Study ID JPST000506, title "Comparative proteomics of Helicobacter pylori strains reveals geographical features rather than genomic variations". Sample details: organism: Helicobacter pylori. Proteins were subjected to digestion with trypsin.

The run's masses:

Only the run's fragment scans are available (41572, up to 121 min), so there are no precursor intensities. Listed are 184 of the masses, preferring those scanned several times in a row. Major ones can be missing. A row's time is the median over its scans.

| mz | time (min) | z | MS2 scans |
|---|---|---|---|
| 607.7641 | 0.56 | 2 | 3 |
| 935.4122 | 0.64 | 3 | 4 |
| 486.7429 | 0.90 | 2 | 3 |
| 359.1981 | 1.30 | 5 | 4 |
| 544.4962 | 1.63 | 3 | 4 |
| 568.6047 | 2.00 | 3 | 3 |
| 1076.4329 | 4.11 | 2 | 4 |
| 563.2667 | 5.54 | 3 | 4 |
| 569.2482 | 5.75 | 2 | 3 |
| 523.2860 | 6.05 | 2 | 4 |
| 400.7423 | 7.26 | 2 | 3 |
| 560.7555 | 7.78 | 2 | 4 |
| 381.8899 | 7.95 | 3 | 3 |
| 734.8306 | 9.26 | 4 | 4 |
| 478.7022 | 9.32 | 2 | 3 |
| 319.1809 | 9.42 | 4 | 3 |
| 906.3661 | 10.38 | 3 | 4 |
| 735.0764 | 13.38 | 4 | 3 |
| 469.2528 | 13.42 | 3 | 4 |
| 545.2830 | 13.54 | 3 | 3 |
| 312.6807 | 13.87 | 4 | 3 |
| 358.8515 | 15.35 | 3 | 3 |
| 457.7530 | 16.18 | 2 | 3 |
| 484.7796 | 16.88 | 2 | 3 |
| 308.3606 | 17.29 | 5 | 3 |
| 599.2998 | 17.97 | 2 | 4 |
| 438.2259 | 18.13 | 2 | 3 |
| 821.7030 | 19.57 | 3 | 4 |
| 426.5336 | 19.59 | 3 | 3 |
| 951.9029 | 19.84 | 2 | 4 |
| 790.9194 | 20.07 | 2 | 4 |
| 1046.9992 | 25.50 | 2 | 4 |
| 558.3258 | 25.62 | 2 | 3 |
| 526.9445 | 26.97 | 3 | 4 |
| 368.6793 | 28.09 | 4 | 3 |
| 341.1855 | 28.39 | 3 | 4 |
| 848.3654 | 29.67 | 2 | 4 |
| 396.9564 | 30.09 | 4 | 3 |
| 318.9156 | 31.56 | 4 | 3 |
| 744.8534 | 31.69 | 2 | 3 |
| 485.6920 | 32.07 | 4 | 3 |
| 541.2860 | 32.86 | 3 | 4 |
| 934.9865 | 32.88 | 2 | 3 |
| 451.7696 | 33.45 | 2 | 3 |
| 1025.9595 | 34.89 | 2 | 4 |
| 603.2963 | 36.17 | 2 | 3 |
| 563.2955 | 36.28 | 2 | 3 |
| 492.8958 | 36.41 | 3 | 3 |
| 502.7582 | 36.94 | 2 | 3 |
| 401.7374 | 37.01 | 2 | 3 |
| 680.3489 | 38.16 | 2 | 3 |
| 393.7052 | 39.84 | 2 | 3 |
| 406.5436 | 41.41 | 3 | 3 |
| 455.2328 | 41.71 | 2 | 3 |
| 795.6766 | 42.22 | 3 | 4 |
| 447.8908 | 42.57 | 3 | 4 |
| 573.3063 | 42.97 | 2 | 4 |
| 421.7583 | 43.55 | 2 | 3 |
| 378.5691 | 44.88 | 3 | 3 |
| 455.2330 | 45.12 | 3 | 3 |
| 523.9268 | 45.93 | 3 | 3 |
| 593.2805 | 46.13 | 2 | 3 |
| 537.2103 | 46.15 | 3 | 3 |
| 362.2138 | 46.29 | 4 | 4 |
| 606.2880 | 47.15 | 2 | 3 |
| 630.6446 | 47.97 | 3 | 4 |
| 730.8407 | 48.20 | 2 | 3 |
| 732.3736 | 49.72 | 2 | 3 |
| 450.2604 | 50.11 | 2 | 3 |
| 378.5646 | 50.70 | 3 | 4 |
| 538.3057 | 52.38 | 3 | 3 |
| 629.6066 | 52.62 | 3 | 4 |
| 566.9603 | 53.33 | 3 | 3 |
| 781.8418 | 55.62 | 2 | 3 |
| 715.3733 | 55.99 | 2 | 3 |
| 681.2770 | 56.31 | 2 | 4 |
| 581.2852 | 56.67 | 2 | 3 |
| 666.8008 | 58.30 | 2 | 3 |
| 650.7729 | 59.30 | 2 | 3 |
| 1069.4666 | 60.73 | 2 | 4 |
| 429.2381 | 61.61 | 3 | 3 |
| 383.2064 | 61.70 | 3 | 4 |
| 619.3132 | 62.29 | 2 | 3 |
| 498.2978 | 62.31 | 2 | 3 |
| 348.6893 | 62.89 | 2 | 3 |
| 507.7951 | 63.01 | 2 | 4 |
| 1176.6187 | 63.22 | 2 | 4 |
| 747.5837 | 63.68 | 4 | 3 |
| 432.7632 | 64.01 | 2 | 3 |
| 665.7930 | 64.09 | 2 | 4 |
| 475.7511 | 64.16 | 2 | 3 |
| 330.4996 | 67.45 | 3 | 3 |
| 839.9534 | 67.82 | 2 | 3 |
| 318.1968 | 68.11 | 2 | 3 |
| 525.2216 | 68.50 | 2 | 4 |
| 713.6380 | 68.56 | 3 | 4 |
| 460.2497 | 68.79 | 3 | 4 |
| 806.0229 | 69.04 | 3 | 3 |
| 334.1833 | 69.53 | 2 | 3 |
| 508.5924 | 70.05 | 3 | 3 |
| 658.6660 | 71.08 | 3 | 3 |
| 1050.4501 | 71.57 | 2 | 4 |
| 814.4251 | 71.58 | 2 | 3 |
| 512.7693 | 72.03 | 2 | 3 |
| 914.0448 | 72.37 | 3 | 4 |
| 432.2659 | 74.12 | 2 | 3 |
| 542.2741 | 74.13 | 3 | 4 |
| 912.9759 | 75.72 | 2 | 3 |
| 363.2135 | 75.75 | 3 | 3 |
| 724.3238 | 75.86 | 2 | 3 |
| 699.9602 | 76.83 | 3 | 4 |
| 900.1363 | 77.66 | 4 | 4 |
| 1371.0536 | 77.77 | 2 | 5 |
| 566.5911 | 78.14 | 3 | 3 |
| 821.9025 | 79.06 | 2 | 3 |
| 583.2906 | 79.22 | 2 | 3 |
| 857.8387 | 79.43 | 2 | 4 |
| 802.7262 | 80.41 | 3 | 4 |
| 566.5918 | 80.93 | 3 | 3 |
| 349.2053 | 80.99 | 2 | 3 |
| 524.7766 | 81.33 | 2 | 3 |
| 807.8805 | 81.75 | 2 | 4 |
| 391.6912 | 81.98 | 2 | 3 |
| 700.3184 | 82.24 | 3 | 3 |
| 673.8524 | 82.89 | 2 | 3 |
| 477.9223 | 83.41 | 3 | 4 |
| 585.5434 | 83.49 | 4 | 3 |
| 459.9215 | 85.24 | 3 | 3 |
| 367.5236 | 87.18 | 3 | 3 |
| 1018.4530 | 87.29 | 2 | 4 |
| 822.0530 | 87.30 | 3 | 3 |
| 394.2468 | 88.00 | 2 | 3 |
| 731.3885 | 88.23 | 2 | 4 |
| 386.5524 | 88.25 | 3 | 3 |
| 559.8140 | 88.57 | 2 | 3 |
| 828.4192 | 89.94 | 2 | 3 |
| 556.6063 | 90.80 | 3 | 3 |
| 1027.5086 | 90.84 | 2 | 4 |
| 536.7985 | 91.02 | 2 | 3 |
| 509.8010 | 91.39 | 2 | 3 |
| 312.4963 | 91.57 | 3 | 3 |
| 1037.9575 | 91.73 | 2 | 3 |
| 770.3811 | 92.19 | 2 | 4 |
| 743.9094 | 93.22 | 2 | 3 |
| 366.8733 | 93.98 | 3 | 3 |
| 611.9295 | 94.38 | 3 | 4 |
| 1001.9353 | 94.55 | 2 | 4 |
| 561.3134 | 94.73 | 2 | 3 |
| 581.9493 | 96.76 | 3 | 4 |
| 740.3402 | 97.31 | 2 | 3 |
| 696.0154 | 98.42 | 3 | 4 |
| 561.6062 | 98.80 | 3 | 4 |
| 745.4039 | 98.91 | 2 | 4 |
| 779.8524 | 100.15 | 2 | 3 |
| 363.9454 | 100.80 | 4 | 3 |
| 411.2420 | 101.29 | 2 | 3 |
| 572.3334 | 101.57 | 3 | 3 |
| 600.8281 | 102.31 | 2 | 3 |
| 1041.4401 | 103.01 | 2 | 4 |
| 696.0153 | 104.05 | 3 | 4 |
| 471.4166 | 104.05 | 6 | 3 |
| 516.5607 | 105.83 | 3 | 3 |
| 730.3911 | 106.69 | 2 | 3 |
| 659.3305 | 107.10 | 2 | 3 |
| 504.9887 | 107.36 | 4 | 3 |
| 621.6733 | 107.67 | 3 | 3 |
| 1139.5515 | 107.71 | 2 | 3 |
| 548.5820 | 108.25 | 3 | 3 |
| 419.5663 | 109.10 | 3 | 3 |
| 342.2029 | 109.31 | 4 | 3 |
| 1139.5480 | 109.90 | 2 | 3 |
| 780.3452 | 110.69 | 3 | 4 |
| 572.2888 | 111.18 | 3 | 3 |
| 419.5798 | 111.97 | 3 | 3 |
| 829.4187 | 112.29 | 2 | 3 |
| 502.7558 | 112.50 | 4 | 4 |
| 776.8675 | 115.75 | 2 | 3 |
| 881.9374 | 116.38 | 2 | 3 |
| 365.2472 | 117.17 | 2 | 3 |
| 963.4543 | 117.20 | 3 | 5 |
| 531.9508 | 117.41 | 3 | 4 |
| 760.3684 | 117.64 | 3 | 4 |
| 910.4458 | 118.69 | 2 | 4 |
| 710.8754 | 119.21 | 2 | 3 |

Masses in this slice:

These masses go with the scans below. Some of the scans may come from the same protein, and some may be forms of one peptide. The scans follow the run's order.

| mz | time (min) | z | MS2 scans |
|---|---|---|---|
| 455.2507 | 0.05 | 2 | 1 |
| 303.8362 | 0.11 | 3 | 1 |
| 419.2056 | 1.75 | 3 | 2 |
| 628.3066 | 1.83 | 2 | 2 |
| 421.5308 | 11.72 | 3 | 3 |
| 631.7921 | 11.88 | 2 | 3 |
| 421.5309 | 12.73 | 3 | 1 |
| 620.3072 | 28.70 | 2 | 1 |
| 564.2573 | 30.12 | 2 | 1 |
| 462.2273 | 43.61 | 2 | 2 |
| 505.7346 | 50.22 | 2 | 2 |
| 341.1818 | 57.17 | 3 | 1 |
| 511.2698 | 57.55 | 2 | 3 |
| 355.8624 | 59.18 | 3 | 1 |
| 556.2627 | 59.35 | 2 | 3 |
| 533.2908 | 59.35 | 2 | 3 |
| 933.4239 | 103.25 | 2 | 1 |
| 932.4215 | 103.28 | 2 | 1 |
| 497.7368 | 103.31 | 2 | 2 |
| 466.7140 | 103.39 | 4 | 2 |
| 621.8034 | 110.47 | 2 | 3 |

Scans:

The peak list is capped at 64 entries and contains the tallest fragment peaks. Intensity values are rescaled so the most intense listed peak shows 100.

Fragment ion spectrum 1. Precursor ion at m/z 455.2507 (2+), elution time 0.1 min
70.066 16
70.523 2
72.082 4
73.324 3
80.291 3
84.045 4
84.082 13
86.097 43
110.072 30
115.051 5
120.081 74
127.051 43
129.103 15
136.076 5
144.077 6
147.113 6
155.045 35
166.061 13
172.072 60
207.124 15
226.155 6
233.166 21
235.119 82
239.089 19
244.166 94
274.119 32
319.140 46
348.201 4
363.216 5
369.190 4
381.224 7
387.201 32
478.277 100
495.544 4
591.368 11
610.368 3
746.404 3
Rank 1: GNFIPHPK (99%)
From: Fumarate reductase flavoprotein subunit (frdA, O06913)
Peak annotations: 147.11 (y1) | 244.17 (y2) | 381.22 (y3) | 478.28 (y4) | 172.07 (b2) | 319.14 (b3) | 129.10 (y1-H2O) | 226.16 (y2-H2O) | 363.22 (y3-H2O) | 155.05 (b2-NH3) | 144.08 (a2) | 207.12 (int PH-CO) | 235.12 (int PH) | 348.20 (int IPH) | 70.07 (P immonium) | 84.08 (K-NH3 immonium) | 86.10 (L/I immonium) | 110.07 (H immonium) | 120.08 (F immonium)

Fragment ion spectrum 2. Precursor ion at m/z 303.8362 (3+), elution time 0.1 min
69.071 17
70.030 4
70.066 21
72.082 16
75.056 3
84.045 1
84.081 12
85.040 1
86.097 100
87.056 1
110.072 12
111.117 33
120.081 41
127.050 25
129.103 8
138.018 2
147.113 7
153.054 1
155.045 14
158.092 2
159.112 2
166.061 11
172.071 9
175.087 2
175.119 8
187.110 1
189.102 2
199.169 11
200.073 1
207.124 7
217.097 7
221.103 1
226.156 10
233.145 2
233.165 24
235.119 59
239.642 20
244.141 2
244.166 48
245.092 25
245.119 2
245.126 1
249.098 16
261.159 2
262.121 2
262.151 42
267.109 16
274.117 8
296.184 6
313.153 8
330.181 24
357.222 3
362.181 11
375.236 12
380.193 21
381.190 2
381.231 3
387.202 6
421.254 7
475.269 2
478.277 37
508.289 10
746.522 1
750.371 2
The same neutral mass as scan 1, at another charge and at about the same time. Recurring here: scan 1's b2, y1, y2 and y4.
Rank 1: GNFIPHPK (99%)
From: Fumarate reductase flavoprotein subunit (frdA, O06913)
Peak annotations: 147.11 (y1) | 244.17 (y2) | 478.28 (y4) | 239.64 (y4^2+) | 296.18 (y5^2+) | 172.07 (b2) | 129.10 (y1-H2O) | 226.16 (y2-H2O) | 155.05 (b2-NH3) | 70.07 (P immonium) | 84.08 (K-NH3 immonium) | 86.10 (L/I immonium) | 87.06 (N immonium) | 110.07 (H immonium) | 120.08 (F immonium)

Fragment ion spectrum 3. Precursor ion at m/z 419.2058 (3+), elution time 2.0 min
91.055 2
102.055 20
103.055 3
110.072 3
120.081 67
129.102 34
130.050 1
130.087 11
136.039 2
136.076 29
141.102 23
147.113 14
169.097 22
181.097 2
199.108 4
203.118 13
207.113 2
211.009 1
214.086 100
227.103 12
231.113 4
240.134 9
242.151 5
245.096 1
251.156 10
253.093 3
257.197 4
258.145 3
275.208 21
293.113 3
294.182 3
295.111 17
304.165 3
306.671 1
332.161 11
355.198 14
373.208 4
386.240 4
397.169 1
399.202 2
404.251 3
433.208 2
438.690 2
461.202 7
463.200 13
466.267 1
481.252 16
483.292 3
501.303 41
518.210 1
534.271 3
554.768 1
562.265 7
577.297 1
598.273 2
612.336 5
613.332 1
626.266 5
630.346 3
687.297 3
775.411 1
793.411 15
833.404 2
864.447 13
Rank 1: FM(ox)PAYEPEKK (99%)
From: Fumarate reductase flavoprotein subunit (frdA, O06913)
Peak annotations: 147.11 (y1) | 275.21 (y2) | 404.25 (y3) | 501.30 (y4) | 251.16 (y4^2+) | 630.35 (y5) | 793.41 (y6) | 864.45 (y7) | 481.25 (y8^2+) | 554.77 (y9^2+) | 295.11 (b2) | 463.20 (b4) | 626.27 (b5) | 129.10 (y1-H2O) | 130.09 (y1-NH3) | 257.20 (y2-H2O) | 386.24 (y3-H2O) | 483.29 (y4-H2O) | 242.15 (y4-H2O^2+) | 612.34 (y5-H2O) | 306.67 (y5-H2O^2+) | 231.11 (b2-CH4SO) | 399.20 (b4-CH4SO) | 562.27 (b5-CH4SO) | 598.27 (a5) | 141.10 (int PA-CO) | 169.10 (int PA) | 199.11 (int EP-CO) | 227.10 (int EP) | 240.13 (int EK-H2O) | 245.10 (int M(ox)P) | 258.15 (int EK) | 293.11 (int YE) | 332.16 (int PAY) | 355.20 (int PEK) | 461.20 (int PAYE) | 687.30 (int PAYEPE) | 102.06 (E immonium) | 120.08 (F immonium) | 136.08 (Y immonium)

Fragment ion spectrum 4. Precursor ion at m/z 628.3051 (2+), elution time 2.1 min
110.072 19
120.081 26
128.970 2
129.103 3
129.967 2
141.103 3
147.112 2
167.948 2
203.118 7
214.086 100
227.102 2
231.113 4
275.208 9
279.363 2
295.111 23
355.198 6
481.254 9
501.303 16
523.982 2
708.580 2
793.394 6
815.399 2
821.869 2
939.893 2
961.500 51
The same neutral mass as scan 3, in a different charge state and at about the same time. Shared peaks include that scan's b2, y1, y2, y4 and y8^2+.
Rank 1: FM(ox)PAYEPEKK (99%)
From: Fumarate reductase flavoprotein subunit (frdA, O06913)
Peak annotations: 147.11 (y1) | 275.21 (y2) | 501.30 (y4) | 961.50 (y8) | 481.25 (y8^2+) | 295.11 (b2) | 129.10 (y1-H2O) | 231.11 (b2-CH4SO) | 227.10 (int EP) | 355.20 (int PEK) | 120.08 (F immonium)

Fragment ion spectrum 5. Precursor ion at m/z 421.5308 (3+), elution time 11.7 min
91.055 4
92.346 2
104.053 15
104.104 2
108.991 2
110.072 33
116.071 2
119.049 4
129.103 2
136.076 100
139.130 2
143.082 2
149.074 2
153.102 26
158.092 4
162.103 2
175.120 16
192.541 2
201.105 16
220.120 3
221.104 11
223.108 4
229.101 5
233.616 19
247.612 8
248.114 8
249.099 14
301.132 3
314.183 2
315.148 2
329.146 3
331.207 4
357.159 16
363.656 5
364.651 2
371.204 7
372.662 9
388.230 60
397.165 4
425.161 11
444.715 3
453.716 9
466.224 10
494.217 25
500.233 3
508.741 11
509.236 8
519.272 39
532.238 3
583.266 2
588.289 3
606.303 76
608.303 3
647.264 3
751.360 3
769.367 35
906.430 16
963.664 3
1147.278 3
Rank 1: PMQHYSMGGVR (99%)
From: Fumarate reductase flavoprotein subunit (frdA, O06913)
Peak annotations: 175.12 (y1) | 331.21 (y3) | 388.23 (y4) | 519.27 (y5) | 606.30 (y6) | 769.37 (y7) | 906.43 (y8) | 453.72 (y8^2+) | 583.27 (y10^2+) | 229.10 (b2) | 357.16 (b3) | 494.22 (b4) | 247.61 (b4^2+) | 329.15 (b5^2+) | 372.66 (b6^2+) | 158.09 (y1-NH3) | 314.18 (y3-NH3) | 371.20 (y4-NH3) | 588.29 (y6-H2O) | 751.36 (y7-H2O) | 444.72 (y8-H2O^2+) | 508.74 (y9-H2O^2+) | 509.24 (y9-NH3^2+) | 363.66 (b6-H2O^2+) | 201.11 (a2) | 466.22 (a4) | 301.13 (int HY) | 397.17 (int MQH) | 104.05 (M immonium) | 110.07 (H immonium) | 136.08 (Y immonium)

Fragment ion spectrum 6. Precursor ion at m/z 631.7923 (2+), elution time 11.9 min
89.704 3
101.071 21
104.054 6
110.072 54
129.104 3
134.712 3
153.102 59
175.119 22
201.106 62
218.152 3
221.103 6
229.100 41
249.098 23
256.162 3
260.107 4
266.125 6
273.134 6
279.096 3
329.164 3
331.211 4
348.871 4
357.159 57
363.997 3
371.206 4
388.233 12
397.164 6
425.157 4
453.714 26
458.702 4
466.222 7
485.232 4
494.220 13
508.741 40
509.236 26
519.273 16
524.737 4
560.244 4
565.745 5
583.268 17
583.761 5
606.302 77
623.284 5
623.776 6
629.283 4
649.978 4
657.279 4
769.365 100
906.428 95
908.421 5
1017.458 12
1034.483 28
Same neutral mass as scan 5, at another charge and at about the same time. Recurring here: that scan's y3, y4, y5, y6, y7, y8, y8^2+ and y10^2+.
Rank 1: PMQHYSMGGVR (99%)
From: Fumarate reductase flavoprotein subunit (frdA, O06913)
Peak annotations: 175.12 (y1) | 331.21 (y3) | 388.23 (y4) | 519.27 (y5) | 606.30 (y6) | 769.37 (y7) | 906.43 (y8) | 453.71 (y8^2+) | 1034.48 (y9) | 583.27 (y10^2+) | 229.10 (b2) | 357.16 (b3) | 494.22 (b4) | 657.28 (b5) | 371.21 (y4-NH3) | 1017.46 (y9-NH3) | 508.74 (y9-H2O^2+) | 509.24 (y9-NH3^2+) | 201.11 (a2) | 329.16 (a3) | 466.22 (a4) | 629.28 (a5) | 623.28 (parent-NH3^2+) | 260.11 (int MQ) | 266.13 (int QH) | 397.16 (int MQH) | 101.07 (Q immonium) | 104.05 (M immonium) | 110.07 (H immonium)

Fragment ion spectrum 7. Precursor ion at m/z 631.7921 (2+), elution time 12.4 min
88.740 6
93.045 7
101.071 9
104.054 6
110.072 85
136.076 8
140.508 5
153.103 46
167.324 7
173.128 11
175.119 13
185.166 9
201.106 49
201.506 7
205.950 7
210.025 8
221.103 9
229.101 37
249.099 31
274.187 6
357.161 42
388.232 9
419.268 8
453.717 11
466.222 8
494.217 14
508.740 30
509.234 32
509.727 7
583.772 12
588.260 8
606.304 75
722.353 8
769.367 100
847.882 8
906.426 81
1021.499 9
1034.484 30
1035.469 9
The same precursor as scan 6. Recurring here: scan 6's b4, y1, y4, y6, y7, y8, y8^2+ and y9.
Rank 1: PMQHYSMGGVR (99%)
From: Fumarate reductase flavoprotein subunit (frdA, O06913)
Peak annotations: 175.12 (y1) | 274.19 (y2) | 388.23 (y4) | 606.30 (y6) | 769.37 (y7) | 906.43 (y8) | 453.72 (y8^2+) | 1034.48 (y9) | 229.10 (b2) | 357.16 (b3) | 494.22 (b4) | 508.74 (y9-H2O^2+) | 509.23 (y9-NH3^2+) | 201.11 (a2) | 466.22 (a4) | 101.07 (Q immonium) | 104.05 (M immonium) | 110.07 (H immonium) | 136.08 (Y immonium)

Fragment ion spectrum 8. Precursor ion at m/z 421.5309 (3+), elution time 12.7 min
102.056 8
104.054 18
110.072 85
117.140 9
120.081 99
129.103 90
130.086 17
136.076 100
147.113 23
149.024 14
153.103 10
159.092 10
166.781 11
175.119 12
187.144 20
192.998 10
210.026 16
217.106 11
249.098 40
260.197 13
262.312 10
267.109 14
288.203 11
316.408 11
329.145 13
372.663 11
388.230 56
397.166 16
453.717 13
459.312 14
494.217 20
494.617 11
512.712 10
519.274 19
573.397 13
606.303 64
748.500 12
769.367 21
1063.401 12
Same precursor as scan 5. Shared peaks include that scan's b5^2+, b6^2+, y1, y4, y5, y6, y7 and y8^2+.
Rank 1: PMQHYSMGGVR (99%)
From: Fumarate reductase flavoprotein subunit (frdA, O06913)
Peak annotations: 175.12 (y1) | 388.23 (y4) | 519.27 (y5) | 606.30 (y6) | 769.37 (y7) | 453.72 (y8^2+) | 494.22 (b4) | 329.15 (b5^2+) | 372.66 (b6^2+) | 397.17 (int MQH) | 104.05 (M immonium) | 110.07 (H immonium) | 136.08 (Y immonium)

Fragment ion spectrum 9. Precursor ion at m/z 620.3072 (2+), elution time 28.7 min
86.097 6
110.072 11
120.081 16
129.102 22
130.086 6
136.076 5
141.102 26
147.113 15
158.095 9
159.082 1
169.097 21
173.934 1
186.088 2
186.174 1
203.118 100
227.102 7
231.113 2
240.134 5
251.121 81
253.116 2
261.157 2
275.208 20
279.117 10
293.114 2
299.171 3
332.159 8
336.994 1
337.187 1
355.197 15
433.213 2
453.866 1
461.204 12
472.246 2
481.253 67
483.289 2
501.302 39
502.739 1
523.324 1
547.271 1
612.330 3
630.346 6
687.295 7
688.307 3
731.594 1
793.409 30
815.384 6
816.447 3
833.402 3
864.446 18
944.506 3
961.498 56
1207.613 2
Compared with scan 3, the neutral mass is about 16.00 Da lighter. Shared peaks include that scan's y1, y2, y4, y5, y6, y7 and y8^2+. Shifted by that mass: scan 3's b2 to 279.12.
Rank 1: FMPAYEPEKK (99%)
From: Fumarate reductase flavoprotein subunit (frdA, O06913)
Peak annotations: 147.11 (y1) | 275.21 (y2) | 501.30 (y4) | 630.35 (y5) | 793.41 (y6) | 864.45 (y7) | 961.50 (y8) | 481.25 (y8^2+) | 279.12 (b2) | 129.10 (y1-H2O) | 130.09 (y1-NH3) | 483.29 (y4-H2O) | 612.33 (y5-H2O) | 472.25 (y8-H2O^2+) | 251.12 (a2) | 141.10 (int PA-CO) | 169.10 (int PA) | 227.10 (int EP) | 293.11 (int YE) | 332.16 (int PAY) | 337.19 (int PEK-H2O) | 355.20 (int PEK) | 461.20 (int PAYE) | 687.30 (int PAYEPE) | 120.08 (F immonium) | 136.08 (Y immonium)

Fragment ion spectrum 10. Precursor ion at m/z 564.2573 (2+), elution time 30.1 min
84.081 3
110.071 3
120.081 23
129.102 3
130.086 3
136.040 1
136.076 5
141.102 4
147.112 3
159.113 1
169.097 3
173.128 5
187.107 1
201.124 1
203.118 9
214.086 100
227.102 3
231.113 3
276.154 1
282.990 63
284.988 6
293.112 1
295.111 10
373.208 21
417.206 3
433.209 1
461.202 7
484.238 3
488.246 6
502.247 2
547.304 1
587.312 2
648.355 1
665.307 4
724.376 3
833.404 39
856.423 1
Against scan 3, this peptide measures about 128.10 Da lighter. Shared peaks include that scan's b2 and y1. Shifted by that mass, divided by the ion's charge: scan 3's y3 to 276.15 (y2 here), y4 to 373.21 (y3 here), y5 to 502.25 (y4 here), y6 to 665.31 (y5 here), y8^2+ to 417.21 (y7^2+ here).
Rank 1: FM(ox)PAYEPEK (99%)
From: Fumarate reductase flavoprotein subunit (frdA, O06913)
Peak annotations: 147.11 (y1) | 276.15 (y2) | 373.21 (y3) | 502.25 (y4) | 665.31 (y5) | 833.40 (y7) | 417.21 (y7^2+) | 295.11 (b2) | 129.10 (y1-H2O) | 130.09 (y1-NH3) | 484.24 (y4-H2O) | 231.11 (b2-CH4SO) | 461.20 (int PAYE) | 84.08 (K-NH3 immonium) | 120.08 (F immonium) | 136.08 (Y immonium)

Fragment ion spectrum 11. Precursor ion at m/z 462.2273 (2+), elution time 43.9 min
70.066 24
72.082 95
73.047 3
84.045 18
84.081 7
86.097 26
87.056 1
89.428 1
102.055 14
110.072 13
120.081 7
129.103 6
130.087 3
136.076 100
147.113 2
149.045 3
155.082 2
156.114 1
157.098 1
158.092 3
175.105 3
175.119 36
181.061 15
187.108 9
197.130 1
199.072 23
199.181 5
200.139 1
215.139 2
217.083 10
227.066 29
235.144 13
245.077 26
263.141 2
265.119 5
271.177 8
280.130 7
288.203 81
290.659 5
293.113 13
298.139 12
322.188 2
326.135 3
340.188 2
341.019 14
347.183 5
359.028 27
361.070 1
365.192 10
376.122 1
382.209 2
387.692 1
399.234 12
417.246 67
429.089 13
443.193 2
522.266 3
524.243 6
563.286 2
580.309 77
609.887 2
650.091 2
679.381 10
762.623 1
Rank 1: EDVYEIR (99%)
From: Fumarate reductase flavoprotein subunit (frdA, O06913)
Peak annotations: 175.12 (y1) | 288.20 (y2) | 417.25 (y3) | 580.31 (y4) | 290.66 (y4^2+) | 679.38 (y5) | 245.08 (b2) | 158.09 (y1-NH3) | 271.18 (y2-NH3) | 399.23 (y3-H2O) | 563.29 (y4-NH3) | 227.07 (b2-H2O) | 326.14 (b3-H2O) | 102.06 (a1) | 217.08 (a2) | 235.14 (int VY-CO) | 263.14 (int VY) | 265.12 (int YE-CO) | 293.11 (int YE) | 72.08 (V immonium) | 84.05 (E-H2O immonium) | 86.10 (L/I immonium) | 136.08 (Y immonium)

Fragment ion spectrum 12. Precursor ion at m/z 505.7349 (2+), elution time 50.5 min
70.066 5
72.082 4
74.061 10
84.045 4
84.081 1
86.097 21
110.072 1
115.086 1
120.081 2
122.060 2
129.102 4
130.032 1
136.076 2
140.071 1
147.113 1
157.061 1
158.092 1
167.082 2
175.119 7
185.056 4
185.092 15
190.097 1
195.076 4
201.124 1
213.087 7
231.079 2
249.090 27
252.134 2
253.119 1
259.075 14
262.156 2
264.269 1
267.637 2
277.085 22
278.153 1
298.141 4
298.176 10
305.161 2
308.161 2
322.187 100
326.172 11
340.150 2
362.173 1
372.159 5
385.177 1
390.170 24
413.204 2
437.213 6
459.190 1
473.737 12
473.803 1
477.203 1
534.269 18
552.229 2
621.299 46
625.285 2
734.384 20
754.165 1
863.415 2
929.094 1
Rank 1: M(ox)EISPDFR (99%)
From: Fumarate reductase flavoprotein subunit (frdA, O06913)
Peak annotations: 175.12 (y1) | 322.19 (y2) | 437.21 (y3) | 534.27 (y4) | 267.64 (y4^2+) | 621.30 (y5) | 734.38 (y6) | 277.09 (b2) | 390.17 (b3) | 477.20 (b4) | 158.09 (y1-NH3) | 305.16 (y2-NH3) | 213.09 (b2-CH4SO) | 259.08 (b2-H2O) | 326.17 (b3-CH4SO) | 372.16 (b3-H2O) | 413.20 (b4-CH4SO) | 459.19 (b4-H2O) | 625.29 (b6-CH4SO) | 249.09 (a2) | 362.17 (a3) | 473.74 (parent-CH4SO^2+) | 167.08 (int SP-H2O) | 185.09 (int SP) | 201.12 (int IS) | 298.18 (int ISP) | 70.07 (P immonium) | 84.05 (E-H2O immonium) | 86.10 (L/I immonium) | 120.08 (F immonium)

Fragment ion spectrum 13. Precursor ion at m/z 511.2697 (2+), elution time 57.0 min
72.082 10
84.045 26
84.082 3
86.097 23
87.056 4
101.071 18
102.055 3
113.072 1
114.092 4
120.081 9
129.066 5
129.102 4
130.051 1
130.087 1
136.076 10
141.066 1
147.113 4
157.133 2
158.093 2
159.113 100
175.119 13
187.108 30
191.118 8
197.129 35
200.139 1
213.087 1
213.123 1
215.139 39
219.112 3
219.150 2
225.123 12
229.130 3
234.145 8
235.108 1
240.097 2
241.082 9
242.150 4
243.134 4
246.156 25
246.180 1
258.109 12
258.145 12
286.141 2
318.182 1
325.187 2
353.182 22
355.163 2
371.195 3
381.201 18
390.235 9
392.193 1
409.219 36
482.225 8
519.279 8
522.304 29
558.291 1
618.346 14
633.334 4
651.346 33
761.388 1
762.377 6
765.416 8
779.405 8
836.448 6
Rank 1: ELQELYAR (99%)
From: Fumarate reductase flavoprotein subunit (frdA, O06913)
Peak annotations: 175.12 (y1) | 246.16 (y2) | 409.22 (y3) | 522.30 (y4) | 651.35 (y5) | 779.41 (y6) | 243.13 (b2) | 371.20 (b3) | 158.09 (y1-NH3) | 229.13 (y2-NH3) | 392.19 (y3-NH3) | 633.33 (y5-H2O) | 761.39 (y6-H2O) | 762.38 (y6-NH3) | 381.20 (y6-H2O^2+) | 225.12 (b2-H2O) | 353.18 (b3-H2O) | 482.23 (b4-H2O) | 102.06 (a1) | 215.14 (a2) | 235.11 (int YA) | 240.10 (int QE-H2O) | 242.15 (int LQ) | 258.11 (int QE) | 84.05 (E-H2O immonium) | 86.10 (L/I immonium) | 101.07 (Q immonium) | 136.08 (Y immonium)
Probably mixed in: SVAFVEGVSK/2 at m/z 511.78, with 147.11 (y1) | 187.11 (b2) | 234.15 (y2) | 258.15 (b3) | 390.24 (y4) | 519.28 (y5) | 618.35 (y6) | 765.42 (y7) | 836.45 (y8)

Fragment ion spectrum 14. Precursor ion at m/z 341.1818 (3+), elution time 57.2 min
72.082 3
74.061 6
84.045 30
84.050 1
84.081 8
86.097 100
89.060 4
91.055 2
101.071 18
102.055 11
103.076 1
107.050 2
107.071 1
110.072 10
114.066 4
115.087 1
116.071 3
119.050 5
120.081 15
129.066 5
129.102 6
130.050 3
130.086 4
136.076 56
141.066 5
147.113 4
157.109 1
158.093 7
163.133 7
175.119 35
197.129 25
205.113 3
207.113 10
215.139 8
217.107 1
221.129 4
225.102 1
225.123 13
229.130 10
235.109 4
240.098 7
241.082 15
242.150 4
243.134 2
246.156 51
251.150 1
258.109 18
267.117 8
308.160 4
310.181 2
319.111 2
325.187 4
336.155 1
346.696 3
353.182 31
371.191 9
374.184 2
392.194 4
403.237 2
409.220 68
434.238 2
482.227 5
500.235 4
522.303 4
The same neutral mass as scan 13, in a different charge state and at about the same time. Shared peaks include scan 13's b2, b3, y1, y2, y3 and y4.
Rank 1: ELQELYAR (99%)
From: Fumarate reductase flavoprotein subunit (frdA, O06913)
Peak annotations: 175.12 (y1) | 246.16 (y2) | 409.22 (y3) | 205.11 (y3^2+) | 522.30 (y4) | 243.13 (b2) | 371.19 (b3) | 500.24 (b4) | 157.11 (y1-H2O) | 158.09 (y1-NH3) | 229.13 (y2-NH3) | 392.19 (y3-NH3) | 225.12 (b2-H2O) | 353.18 (b3-H2O) | 482.23 (b4-H2O) | 102.06 (a1) | 215.14 (a2) | 207.11 (int YA-CO) | 235.11 (int YA) | 240.10 (int QE-H2O) | 242.15 (int LQ) | 258.11 (int QE) | 84.05 (E-H2O immonium) | 86.10 (L/I immonium) | 101.07 (Q immonium) | 136.08 (Y immonium)

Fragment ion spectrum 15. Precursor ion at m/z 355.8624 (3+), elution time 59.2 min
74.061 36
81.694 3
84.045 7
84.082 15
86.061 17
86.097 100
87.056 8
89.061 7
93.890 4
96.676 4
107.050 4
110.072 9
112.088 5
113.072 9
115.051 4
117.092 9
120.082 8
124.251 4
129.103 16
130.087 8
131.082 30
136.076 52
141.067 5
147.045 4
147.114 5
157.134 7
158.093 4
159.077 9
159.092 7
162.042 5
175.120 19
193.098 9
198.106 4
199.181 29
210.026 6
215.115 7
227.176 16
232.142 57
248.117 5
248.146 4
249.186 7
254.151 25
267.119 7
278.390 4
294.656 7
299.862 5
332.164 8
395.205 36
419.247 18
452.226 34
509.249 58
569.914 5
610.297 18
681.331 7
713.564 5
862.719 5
Rank 1: GTLLATGGYGR (99%)
From: Fumarate reductase flavoprotein subunit (frdA, O06913)
Peak annotations: 175.12 (y1) | 232.14 (y2) | 395.21 (y3) | 198.11 (y3^2+) | 452.23 (y4) | 509.25 (y5) | 610.30 (y6) | 681.33 (y7) | 159.08 (b2) | 158.09 (y1-NH3) | 215.12 (y2-NH3) | 332.16 (y7-H2O^2+) | 141.07 (b2-H2O) | 254.15 (b3-H2O) | 131.08 (a2) | 87.06 (int GG-CO) | 115.05 (int GG) | 199.18 (int LL-CO) | 227.18 (int LL) | 74.06 (T immonium) | 86.10 (L/I immonium) | 112.09 (R-NH3 immonium) | 136.08 (Y immonium)

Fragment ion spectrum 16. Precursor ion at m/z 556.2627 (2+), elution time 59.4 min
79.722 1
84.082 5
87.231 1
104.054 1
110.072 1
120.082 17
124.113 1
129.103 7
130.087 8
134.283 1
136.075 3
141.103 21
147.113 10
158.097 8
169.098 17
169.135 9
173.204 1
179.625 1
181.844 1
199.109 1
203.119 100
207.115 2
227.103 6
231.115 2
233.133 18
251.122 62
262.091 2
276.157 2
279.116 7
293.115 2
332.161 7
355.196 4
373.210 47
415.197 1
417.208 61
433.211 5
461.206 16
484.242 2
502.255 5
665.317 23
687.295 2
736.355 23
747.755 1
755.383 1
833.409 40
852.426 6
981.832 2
Against scan 10, the neutral mass is about 15.99 Da lighter. Shared peaks include scan 10's y1, y2, y3, y4, y5, y7 and y7^2+. Moved by the same mass: that scan's b2 to 279.12.
Rank 1: FMPAYEPEK (99%)
From: Fumarate reductase flavoprotein subunit (frdA, O06913)
Peak annotations: 147.11 (y1) | 276.16 (y2) | 373.21 (y3) | 502.26 (y4) | 665.32 (y5) | 736.36 (y6) | 833.41 (y7) | 417.21 (y7^2+) | 279.12 (b2) | 129.10 (y1-H2O) | 130.09 (y1-NH3) | 355.20 (y3-H2O) | 484.24 (y4-H2O) | 251.12 (a2) | 141.10 (int PA-CO) | 169.10 (int PA) | 199.11 (int EP-CO) | 227.10 (int EP) | 293.12 (int YE) | 332.16 (int PAY) | 461.21 (int PAYE) | 84.08 (K-NH3 immonium) | 104.05 (M immonium) | 120.08 (F immonium) | 136.08 (Y immonium)

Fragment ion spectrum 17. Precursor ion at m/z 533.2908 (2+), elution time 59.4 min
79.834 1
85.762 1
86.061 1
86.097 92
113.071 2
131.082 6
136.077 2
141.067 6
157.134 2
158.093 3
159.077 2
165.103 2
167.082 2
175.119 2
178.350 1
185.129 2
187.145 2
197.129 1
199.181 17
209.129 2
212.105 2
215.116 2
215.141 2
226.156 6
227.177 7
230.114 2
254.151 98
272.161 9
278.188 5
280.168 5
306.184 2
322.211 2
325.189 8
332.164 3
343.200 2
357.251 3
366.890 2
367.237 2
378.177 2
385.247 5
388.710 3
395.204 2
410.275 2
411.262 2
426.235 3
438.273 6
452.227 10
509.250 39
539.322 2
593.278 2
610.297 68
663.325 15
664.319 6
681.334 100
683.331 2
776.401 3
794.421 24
The same neutral mass as scan 15, at another charge and at about the same time. Shared peaks include scan 15's b2, y1, y3, y4, y5, y6 and y7.
Rank 1: GTLLATGGYGR (99%)
From: Fumarate reductase flavoprotein subunit (frdA, O06913)
Peak annotations: 175.12 (y1) | 395.20 (y3) | 452.23 (y4) | 509.25 (y5) | 610.30 (y6) | 681.33 (y7) | 794.42 (y8) | 159.08 (b2) | 272.16 (b3) | 385.25 (b4) | 158.09 (y1-NH3) | 215.12 (y2-NH3) | 378.18 (y3-NH3) | 663.33 (y7-H2O) | 332.16 (y7-H2O^2+) | 776.40 (y8-H2O) | 388.71 (y8-H2O^2+) | 141.07 (b2-H2O) | 254.15 (b3-H2O) | 367.24 (b4-H2O) | 438.27 (b5-H2O) | 539.32 (b6-H2O) | 131.08 (a2) | 357.25 (a4) | 157.13 (int LA-CO) | 185.13 (int LA) | 187.15 (int TL-CO) | 197.13 (int TL-H2O) | 199.18 (int LL-CO) | 212.11 (int ATG-H2O) | 215.14 (int TL) | 227.18 (int LL) | 230.11 (int ATG) | 343.20 (int LATG) | 86.10 (L/I immonium) | 136.08 (Y immonium)

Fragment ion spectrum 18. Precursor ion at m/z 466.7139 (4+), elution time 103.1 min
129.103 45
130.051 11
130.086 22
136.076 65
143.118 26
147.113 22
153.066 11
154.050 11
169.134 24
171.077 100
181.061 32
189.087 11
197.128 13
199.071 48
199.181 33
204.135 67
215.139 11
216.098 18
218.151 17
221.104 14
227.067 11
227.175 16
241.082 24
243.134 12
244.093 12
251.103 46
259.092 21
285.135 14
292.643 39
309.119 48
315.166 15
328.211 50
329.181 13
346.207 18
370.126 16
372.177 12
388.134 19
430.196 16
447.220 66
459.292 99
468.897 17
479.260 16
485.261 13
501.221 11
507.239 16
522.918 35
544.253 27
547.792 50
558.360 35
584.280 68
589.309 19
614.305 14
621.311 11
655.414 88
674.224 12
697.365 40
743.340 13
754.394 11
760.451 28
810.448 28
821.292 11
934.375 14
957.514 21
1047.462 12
Rank 1: ESQDYM(ox)HFLLHNEGK (99%)
From: Fumarate reductase flavoprotein subunit (frdA, O06913)
Peak annotations: 147.11 (y1) | 204.14 (y2) | 447.22 (y4) | 584.28 (y5) | 292.64 (y5^2+) | 697.37 (y6) | 810.45 (y7) | 957.51 (y8) | 479.26 (y8^2+) | 547.79 (y9^2+) | 621.31 (y10^2+) | 468.90 (y11^3+) | 507.24 (y12^3+) | 129.10 (y1-H2O) | 130.09 (y1-NH3) | 315.17 (y3-H2O) | 430.20 (y4-NH3) | 589.31 (y10-CH4SO^2+) | 199.07 (b2-H2O) | 189.09 (a2) | 136.08 (Y immonium)

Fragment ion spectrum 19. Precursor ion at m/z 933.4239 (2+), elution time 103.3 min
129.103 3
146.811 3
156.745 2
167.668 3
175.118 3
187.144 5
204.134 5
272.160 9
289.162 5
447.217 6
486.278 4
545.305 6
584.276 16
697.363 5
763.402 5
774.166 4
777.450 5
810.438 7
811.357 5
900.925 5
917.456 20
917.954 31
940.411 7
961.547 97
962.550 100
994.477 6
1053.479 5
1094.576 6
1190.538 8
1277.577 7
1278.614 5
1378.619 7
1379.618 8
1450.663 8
Rank 1: ESQDYM(ox)HFLLHNEGK via the M+2 peak (90%)
From: Fumarate reductase flavoprotein subunit (frdA, O06913)
Peak annotations: 204.13 (y2) | 447.22 (y4) | 584.28 (y5) | 697.36 (y6) | 810.44 (y7) | 1094.58 (y9) | 129.10 (y1-H2O)

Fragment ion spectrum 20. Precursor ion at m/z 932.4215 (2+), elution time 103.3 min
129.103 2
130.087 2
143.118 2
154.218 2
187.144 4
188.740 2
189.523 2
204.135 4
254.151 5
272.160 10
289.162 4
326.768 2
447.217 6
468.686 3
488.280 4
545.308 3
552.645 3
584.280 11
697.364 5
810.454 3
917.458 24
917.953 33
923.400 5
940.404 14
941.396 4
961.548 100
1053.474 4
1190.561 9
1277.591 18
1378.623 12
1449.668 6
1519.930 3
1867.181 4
Same neutral mass as scan 18, at another charge and at about the same time. Shared peaks include scan 18's y2, y4, y5, y6 and y7.
Rank 1: ESQDYM(ox)HFLLHNEGK (90%)
From: Fumarate reductase flavoprotein subunit (frdA, O06913)
Peak annotations: 204.14 (y2) | 447.22 (y4) | 584.28 (y5) | 697.36 (y6) | 810.45 (y7) | 129.10 (y1-H2O) | 130.09 (y1-NH3) | 923.40 (parent-H2O^2+)

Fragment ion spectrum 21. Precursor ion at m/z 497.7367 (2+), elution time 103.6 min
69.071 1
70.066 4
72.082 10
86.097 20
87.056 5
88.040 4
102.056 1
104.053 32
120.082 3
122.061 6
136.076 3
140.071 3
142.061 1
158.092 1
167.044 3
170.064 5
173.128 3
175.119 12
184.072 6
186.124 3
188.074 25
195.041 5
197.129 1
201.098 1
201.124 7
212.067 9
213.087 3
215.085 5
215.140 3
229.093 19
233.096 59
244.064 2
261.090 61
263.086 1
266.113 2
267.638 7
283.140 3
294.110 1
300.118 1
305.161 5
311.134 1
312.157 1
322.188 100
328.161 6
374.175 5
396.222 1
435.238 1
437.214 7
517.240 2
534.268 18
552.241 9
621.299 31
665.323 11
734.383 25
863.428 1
Compared with scan 12, the neutral mass is about 16.00 Da lighter. Shared peaks include scan 12's y1, y2, y3, y4, y4^2+, y5 and y6. Moved by the same mass: that scan's b2 to 261.09, b3 to 374.18.
Rank 1: MEISPDFR (99%)
From: Fumarate reductase flavoprotein subunit (frdA, O06913)
Peak annotations: 175.12 (y1) | 322.19 (y2) | 437.21 (y3) | 534.27 (y4) | 267.64 (y4^2+) | 621.30 (y5) | 734.38 (y6) | 863.43 (y7) | 261.09 (b2) | 374.18 (b3) | 158.09 (y1-NH3) | 305.16 (y2-NH3) | 517.24 (y4-NH3) | 233.10 (a2) | 173.13 (int IS-CO) | 201.12 (int IS) | 213.09 (int PD) | 300.12 (int SPD) | 70.07 (P immonium) | 86.10 (L/I immonium) | 88.04 (D immonium) | 102.06 (E immonium) | 104.05 (M immonium) | 120.08 (F immonium)

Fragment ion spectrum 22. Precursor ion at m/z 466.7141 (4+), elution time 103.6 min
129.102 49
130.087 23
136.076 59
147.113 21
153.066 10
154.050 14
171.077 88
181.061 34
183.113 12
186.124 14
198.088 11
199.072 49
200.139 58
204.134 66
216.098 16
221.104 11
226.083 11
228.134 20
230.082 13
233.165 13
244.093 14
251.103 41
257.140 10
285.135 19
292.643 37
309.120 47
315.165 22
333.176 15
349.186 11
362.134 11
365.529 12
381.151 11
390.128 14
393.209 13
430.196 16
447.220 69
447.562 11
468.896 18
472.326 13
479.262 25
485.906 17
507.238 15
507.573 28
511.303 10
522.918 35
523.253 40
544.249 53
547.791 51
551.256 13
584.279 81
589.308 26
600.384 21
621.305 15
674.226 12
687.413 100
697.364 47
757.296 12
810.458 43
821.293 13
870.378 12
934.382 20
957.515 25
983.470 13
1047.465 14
The same precursor as scan 18. Recurring here: that scan's y5^2+, y6, y8, y8^2+, y9^2+, y10^2+, y11^3+ and y12^3+.
Rank 1: ESQDYM(ox)HFLLHNEGK (99%)
From: Fumarate reductase flavoprotein subunit (frdA, O06913)
Peak annotations: 147.11 (y1) | 204.13 (y2) | 333.18 (y3) | 447.22 (y4) | 584.28 (y5) | 292.64 (y5^2+) | 697.36 (y6) | 349.19 (y6^2+) | 957.52 (y8) | 479.26 (y8^2+) | 547.79 (y9^2+) | 365.53 (y9^3+) | 621.31 (y10^2+) | 468.90 (y11^3+) | 507.24 (y12^3+) | 129.10 (y1-H2O) | 130.09 (y1-NH3) | 186.12 (y2-H2O) | 315.17 (y3-H2O) | 430.20 (y4-NH3) | 589.31 (y10-CH4SO^2+) | 199.07 (b2-H2O) | 198.09 (int SQ-H2O) | 216.10 (int SQ) | 244.09 (int QD) | 257.14 (int HF-CO) | 285.14 (int HF) | 381.15 (int HNE) | 511.30 (int HFLL) | 136.08 (Y immonium) | 507.57 (y12^3+ M+1)

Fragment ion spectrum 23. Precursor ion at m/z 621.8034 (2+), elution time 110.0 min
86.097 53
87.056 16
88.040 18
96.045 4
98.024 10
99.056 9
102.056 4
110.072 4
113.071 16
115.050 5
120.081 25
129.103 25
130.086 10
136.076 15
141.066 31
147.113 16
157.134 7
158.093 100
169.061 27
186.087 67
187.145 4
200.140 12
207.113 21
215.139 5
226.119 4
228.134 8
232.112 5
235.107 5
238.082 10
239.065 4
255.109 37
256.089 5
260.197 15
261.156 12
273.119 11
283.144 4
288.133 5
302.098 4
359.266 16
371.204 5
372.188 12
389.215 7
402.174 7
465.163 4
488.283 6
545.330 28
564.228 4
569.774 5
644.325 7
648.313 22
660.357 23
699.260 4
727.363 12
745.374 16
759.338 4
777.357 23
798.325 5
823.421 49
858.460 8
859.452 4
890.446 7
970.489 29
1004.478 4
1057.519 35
Rank 1: NASFYDGEVLK (99%)
From: Dihydroorotase family protein (HG562_01590, A0AAE7P831)
Peak annotations: 147.11 (y1) | 260.20 (y2) | 359.27 (y3) | 545.33 (y5) | 660.36 (y6) | 823.42 (y7) | 970.49 (y8) | 1057.52 (y9) | 186.09 (b2) | 273.12 (b3) | 129.10 (y1-H2O) | 130.09 (y1-NH3) | 169.06 (b2-NH3) | 255.11 (b3-H2O) | 402.17 (b4-H2O) | 87.06 (a1) | 158.09 (a2) | 207.11 (int SF-CO) | 235.11 (int SF) | 302.10 (int DGE) | 465.16 (int YDGE) | 86.10 (L/I immonium) | 88.04 (D immonium) | 102.06 (E immonium) | 120.08 (F immonium) | 136.08 (Y immonium)
Probably mixed in: KSEIGETLNIEC(cam)VQNK/3 at m/z 621.32, with 261.16 (y2) | 389.22 (y3) | 488.28 (y4) | 644.33 (b6) | 648.31 (y5) | 745.37 (b7) | 777.36 (y6) | 858.46 (b8) | 890.45 (y7) | 1004.48 (y8)

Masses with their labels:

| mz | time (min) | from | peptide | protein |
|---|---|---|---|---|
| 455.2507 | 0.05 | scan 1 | GNFIPHPK | frdA |
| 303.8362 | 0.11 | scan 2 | GNFIPHPK | frdA |
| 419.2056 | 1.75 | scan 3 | FM(ox)PAYEPEKK | frdA |
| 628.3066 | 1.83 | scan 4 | FM(ox)PAYEPEKK | frdA |
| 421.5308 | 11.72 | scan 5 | PMQHYSMGGVR | frdA |
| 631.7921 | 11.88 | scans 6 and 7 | PMQHYSMGGVR | frdA |
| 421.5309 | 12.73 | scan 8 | PMQHYSMGGVR | frdA |
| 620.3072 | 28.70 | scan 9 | FMPAYEPEKK | frdA |
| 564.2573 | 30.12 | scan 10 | FM(ox)PAYEPEK | frdA |
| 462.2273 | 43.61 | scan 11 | EDVYEIR | frdA |
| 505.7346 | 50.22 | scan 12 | M(ox)EISPDFR | frdA |
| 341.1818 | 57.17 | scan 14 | ELQELYAR | frdA |
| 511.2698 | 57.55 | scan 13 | ELQELYAR | frdA |
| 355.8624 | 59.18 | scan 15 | GTLLATGGYGR | frdA |
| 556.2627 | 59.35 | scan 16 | FMPAYEPEK | frdA |
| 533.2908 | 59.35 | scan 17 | GTLLATGGYGR | frdA |
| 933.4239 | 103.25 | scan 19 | ESQDYM(ox)HFLLHNEGK via the M+2 peak | frdA |
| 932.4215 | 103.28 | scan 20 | ESQDYM(ox)HFLLHNEGK | frdA |
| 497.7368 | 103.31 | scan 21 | MEISPDFR | frdA |
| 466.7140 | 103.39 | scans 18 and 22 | ESQDYM(ox)HFLLHNEGK | frdA |
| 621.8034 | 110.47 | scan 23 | NASFYDGEVLK | Dihydroorotase family protein (A0AAE7P831) |

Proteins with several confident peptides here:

- Scans 1, 2, 3, 4, 5, 6, 7, 8, 9, 10, 11, 12, 13, 14, 15, 16, 17, 18, 19, 20, 21 and 22: 9 peptides of Fumarate reductase flavoprotein subunit (frdA, O06913). These scans cover residues 211-221, 287-296, 393-403, 473-494, 520-527, 615-622 and 628-635 of its 714 residues.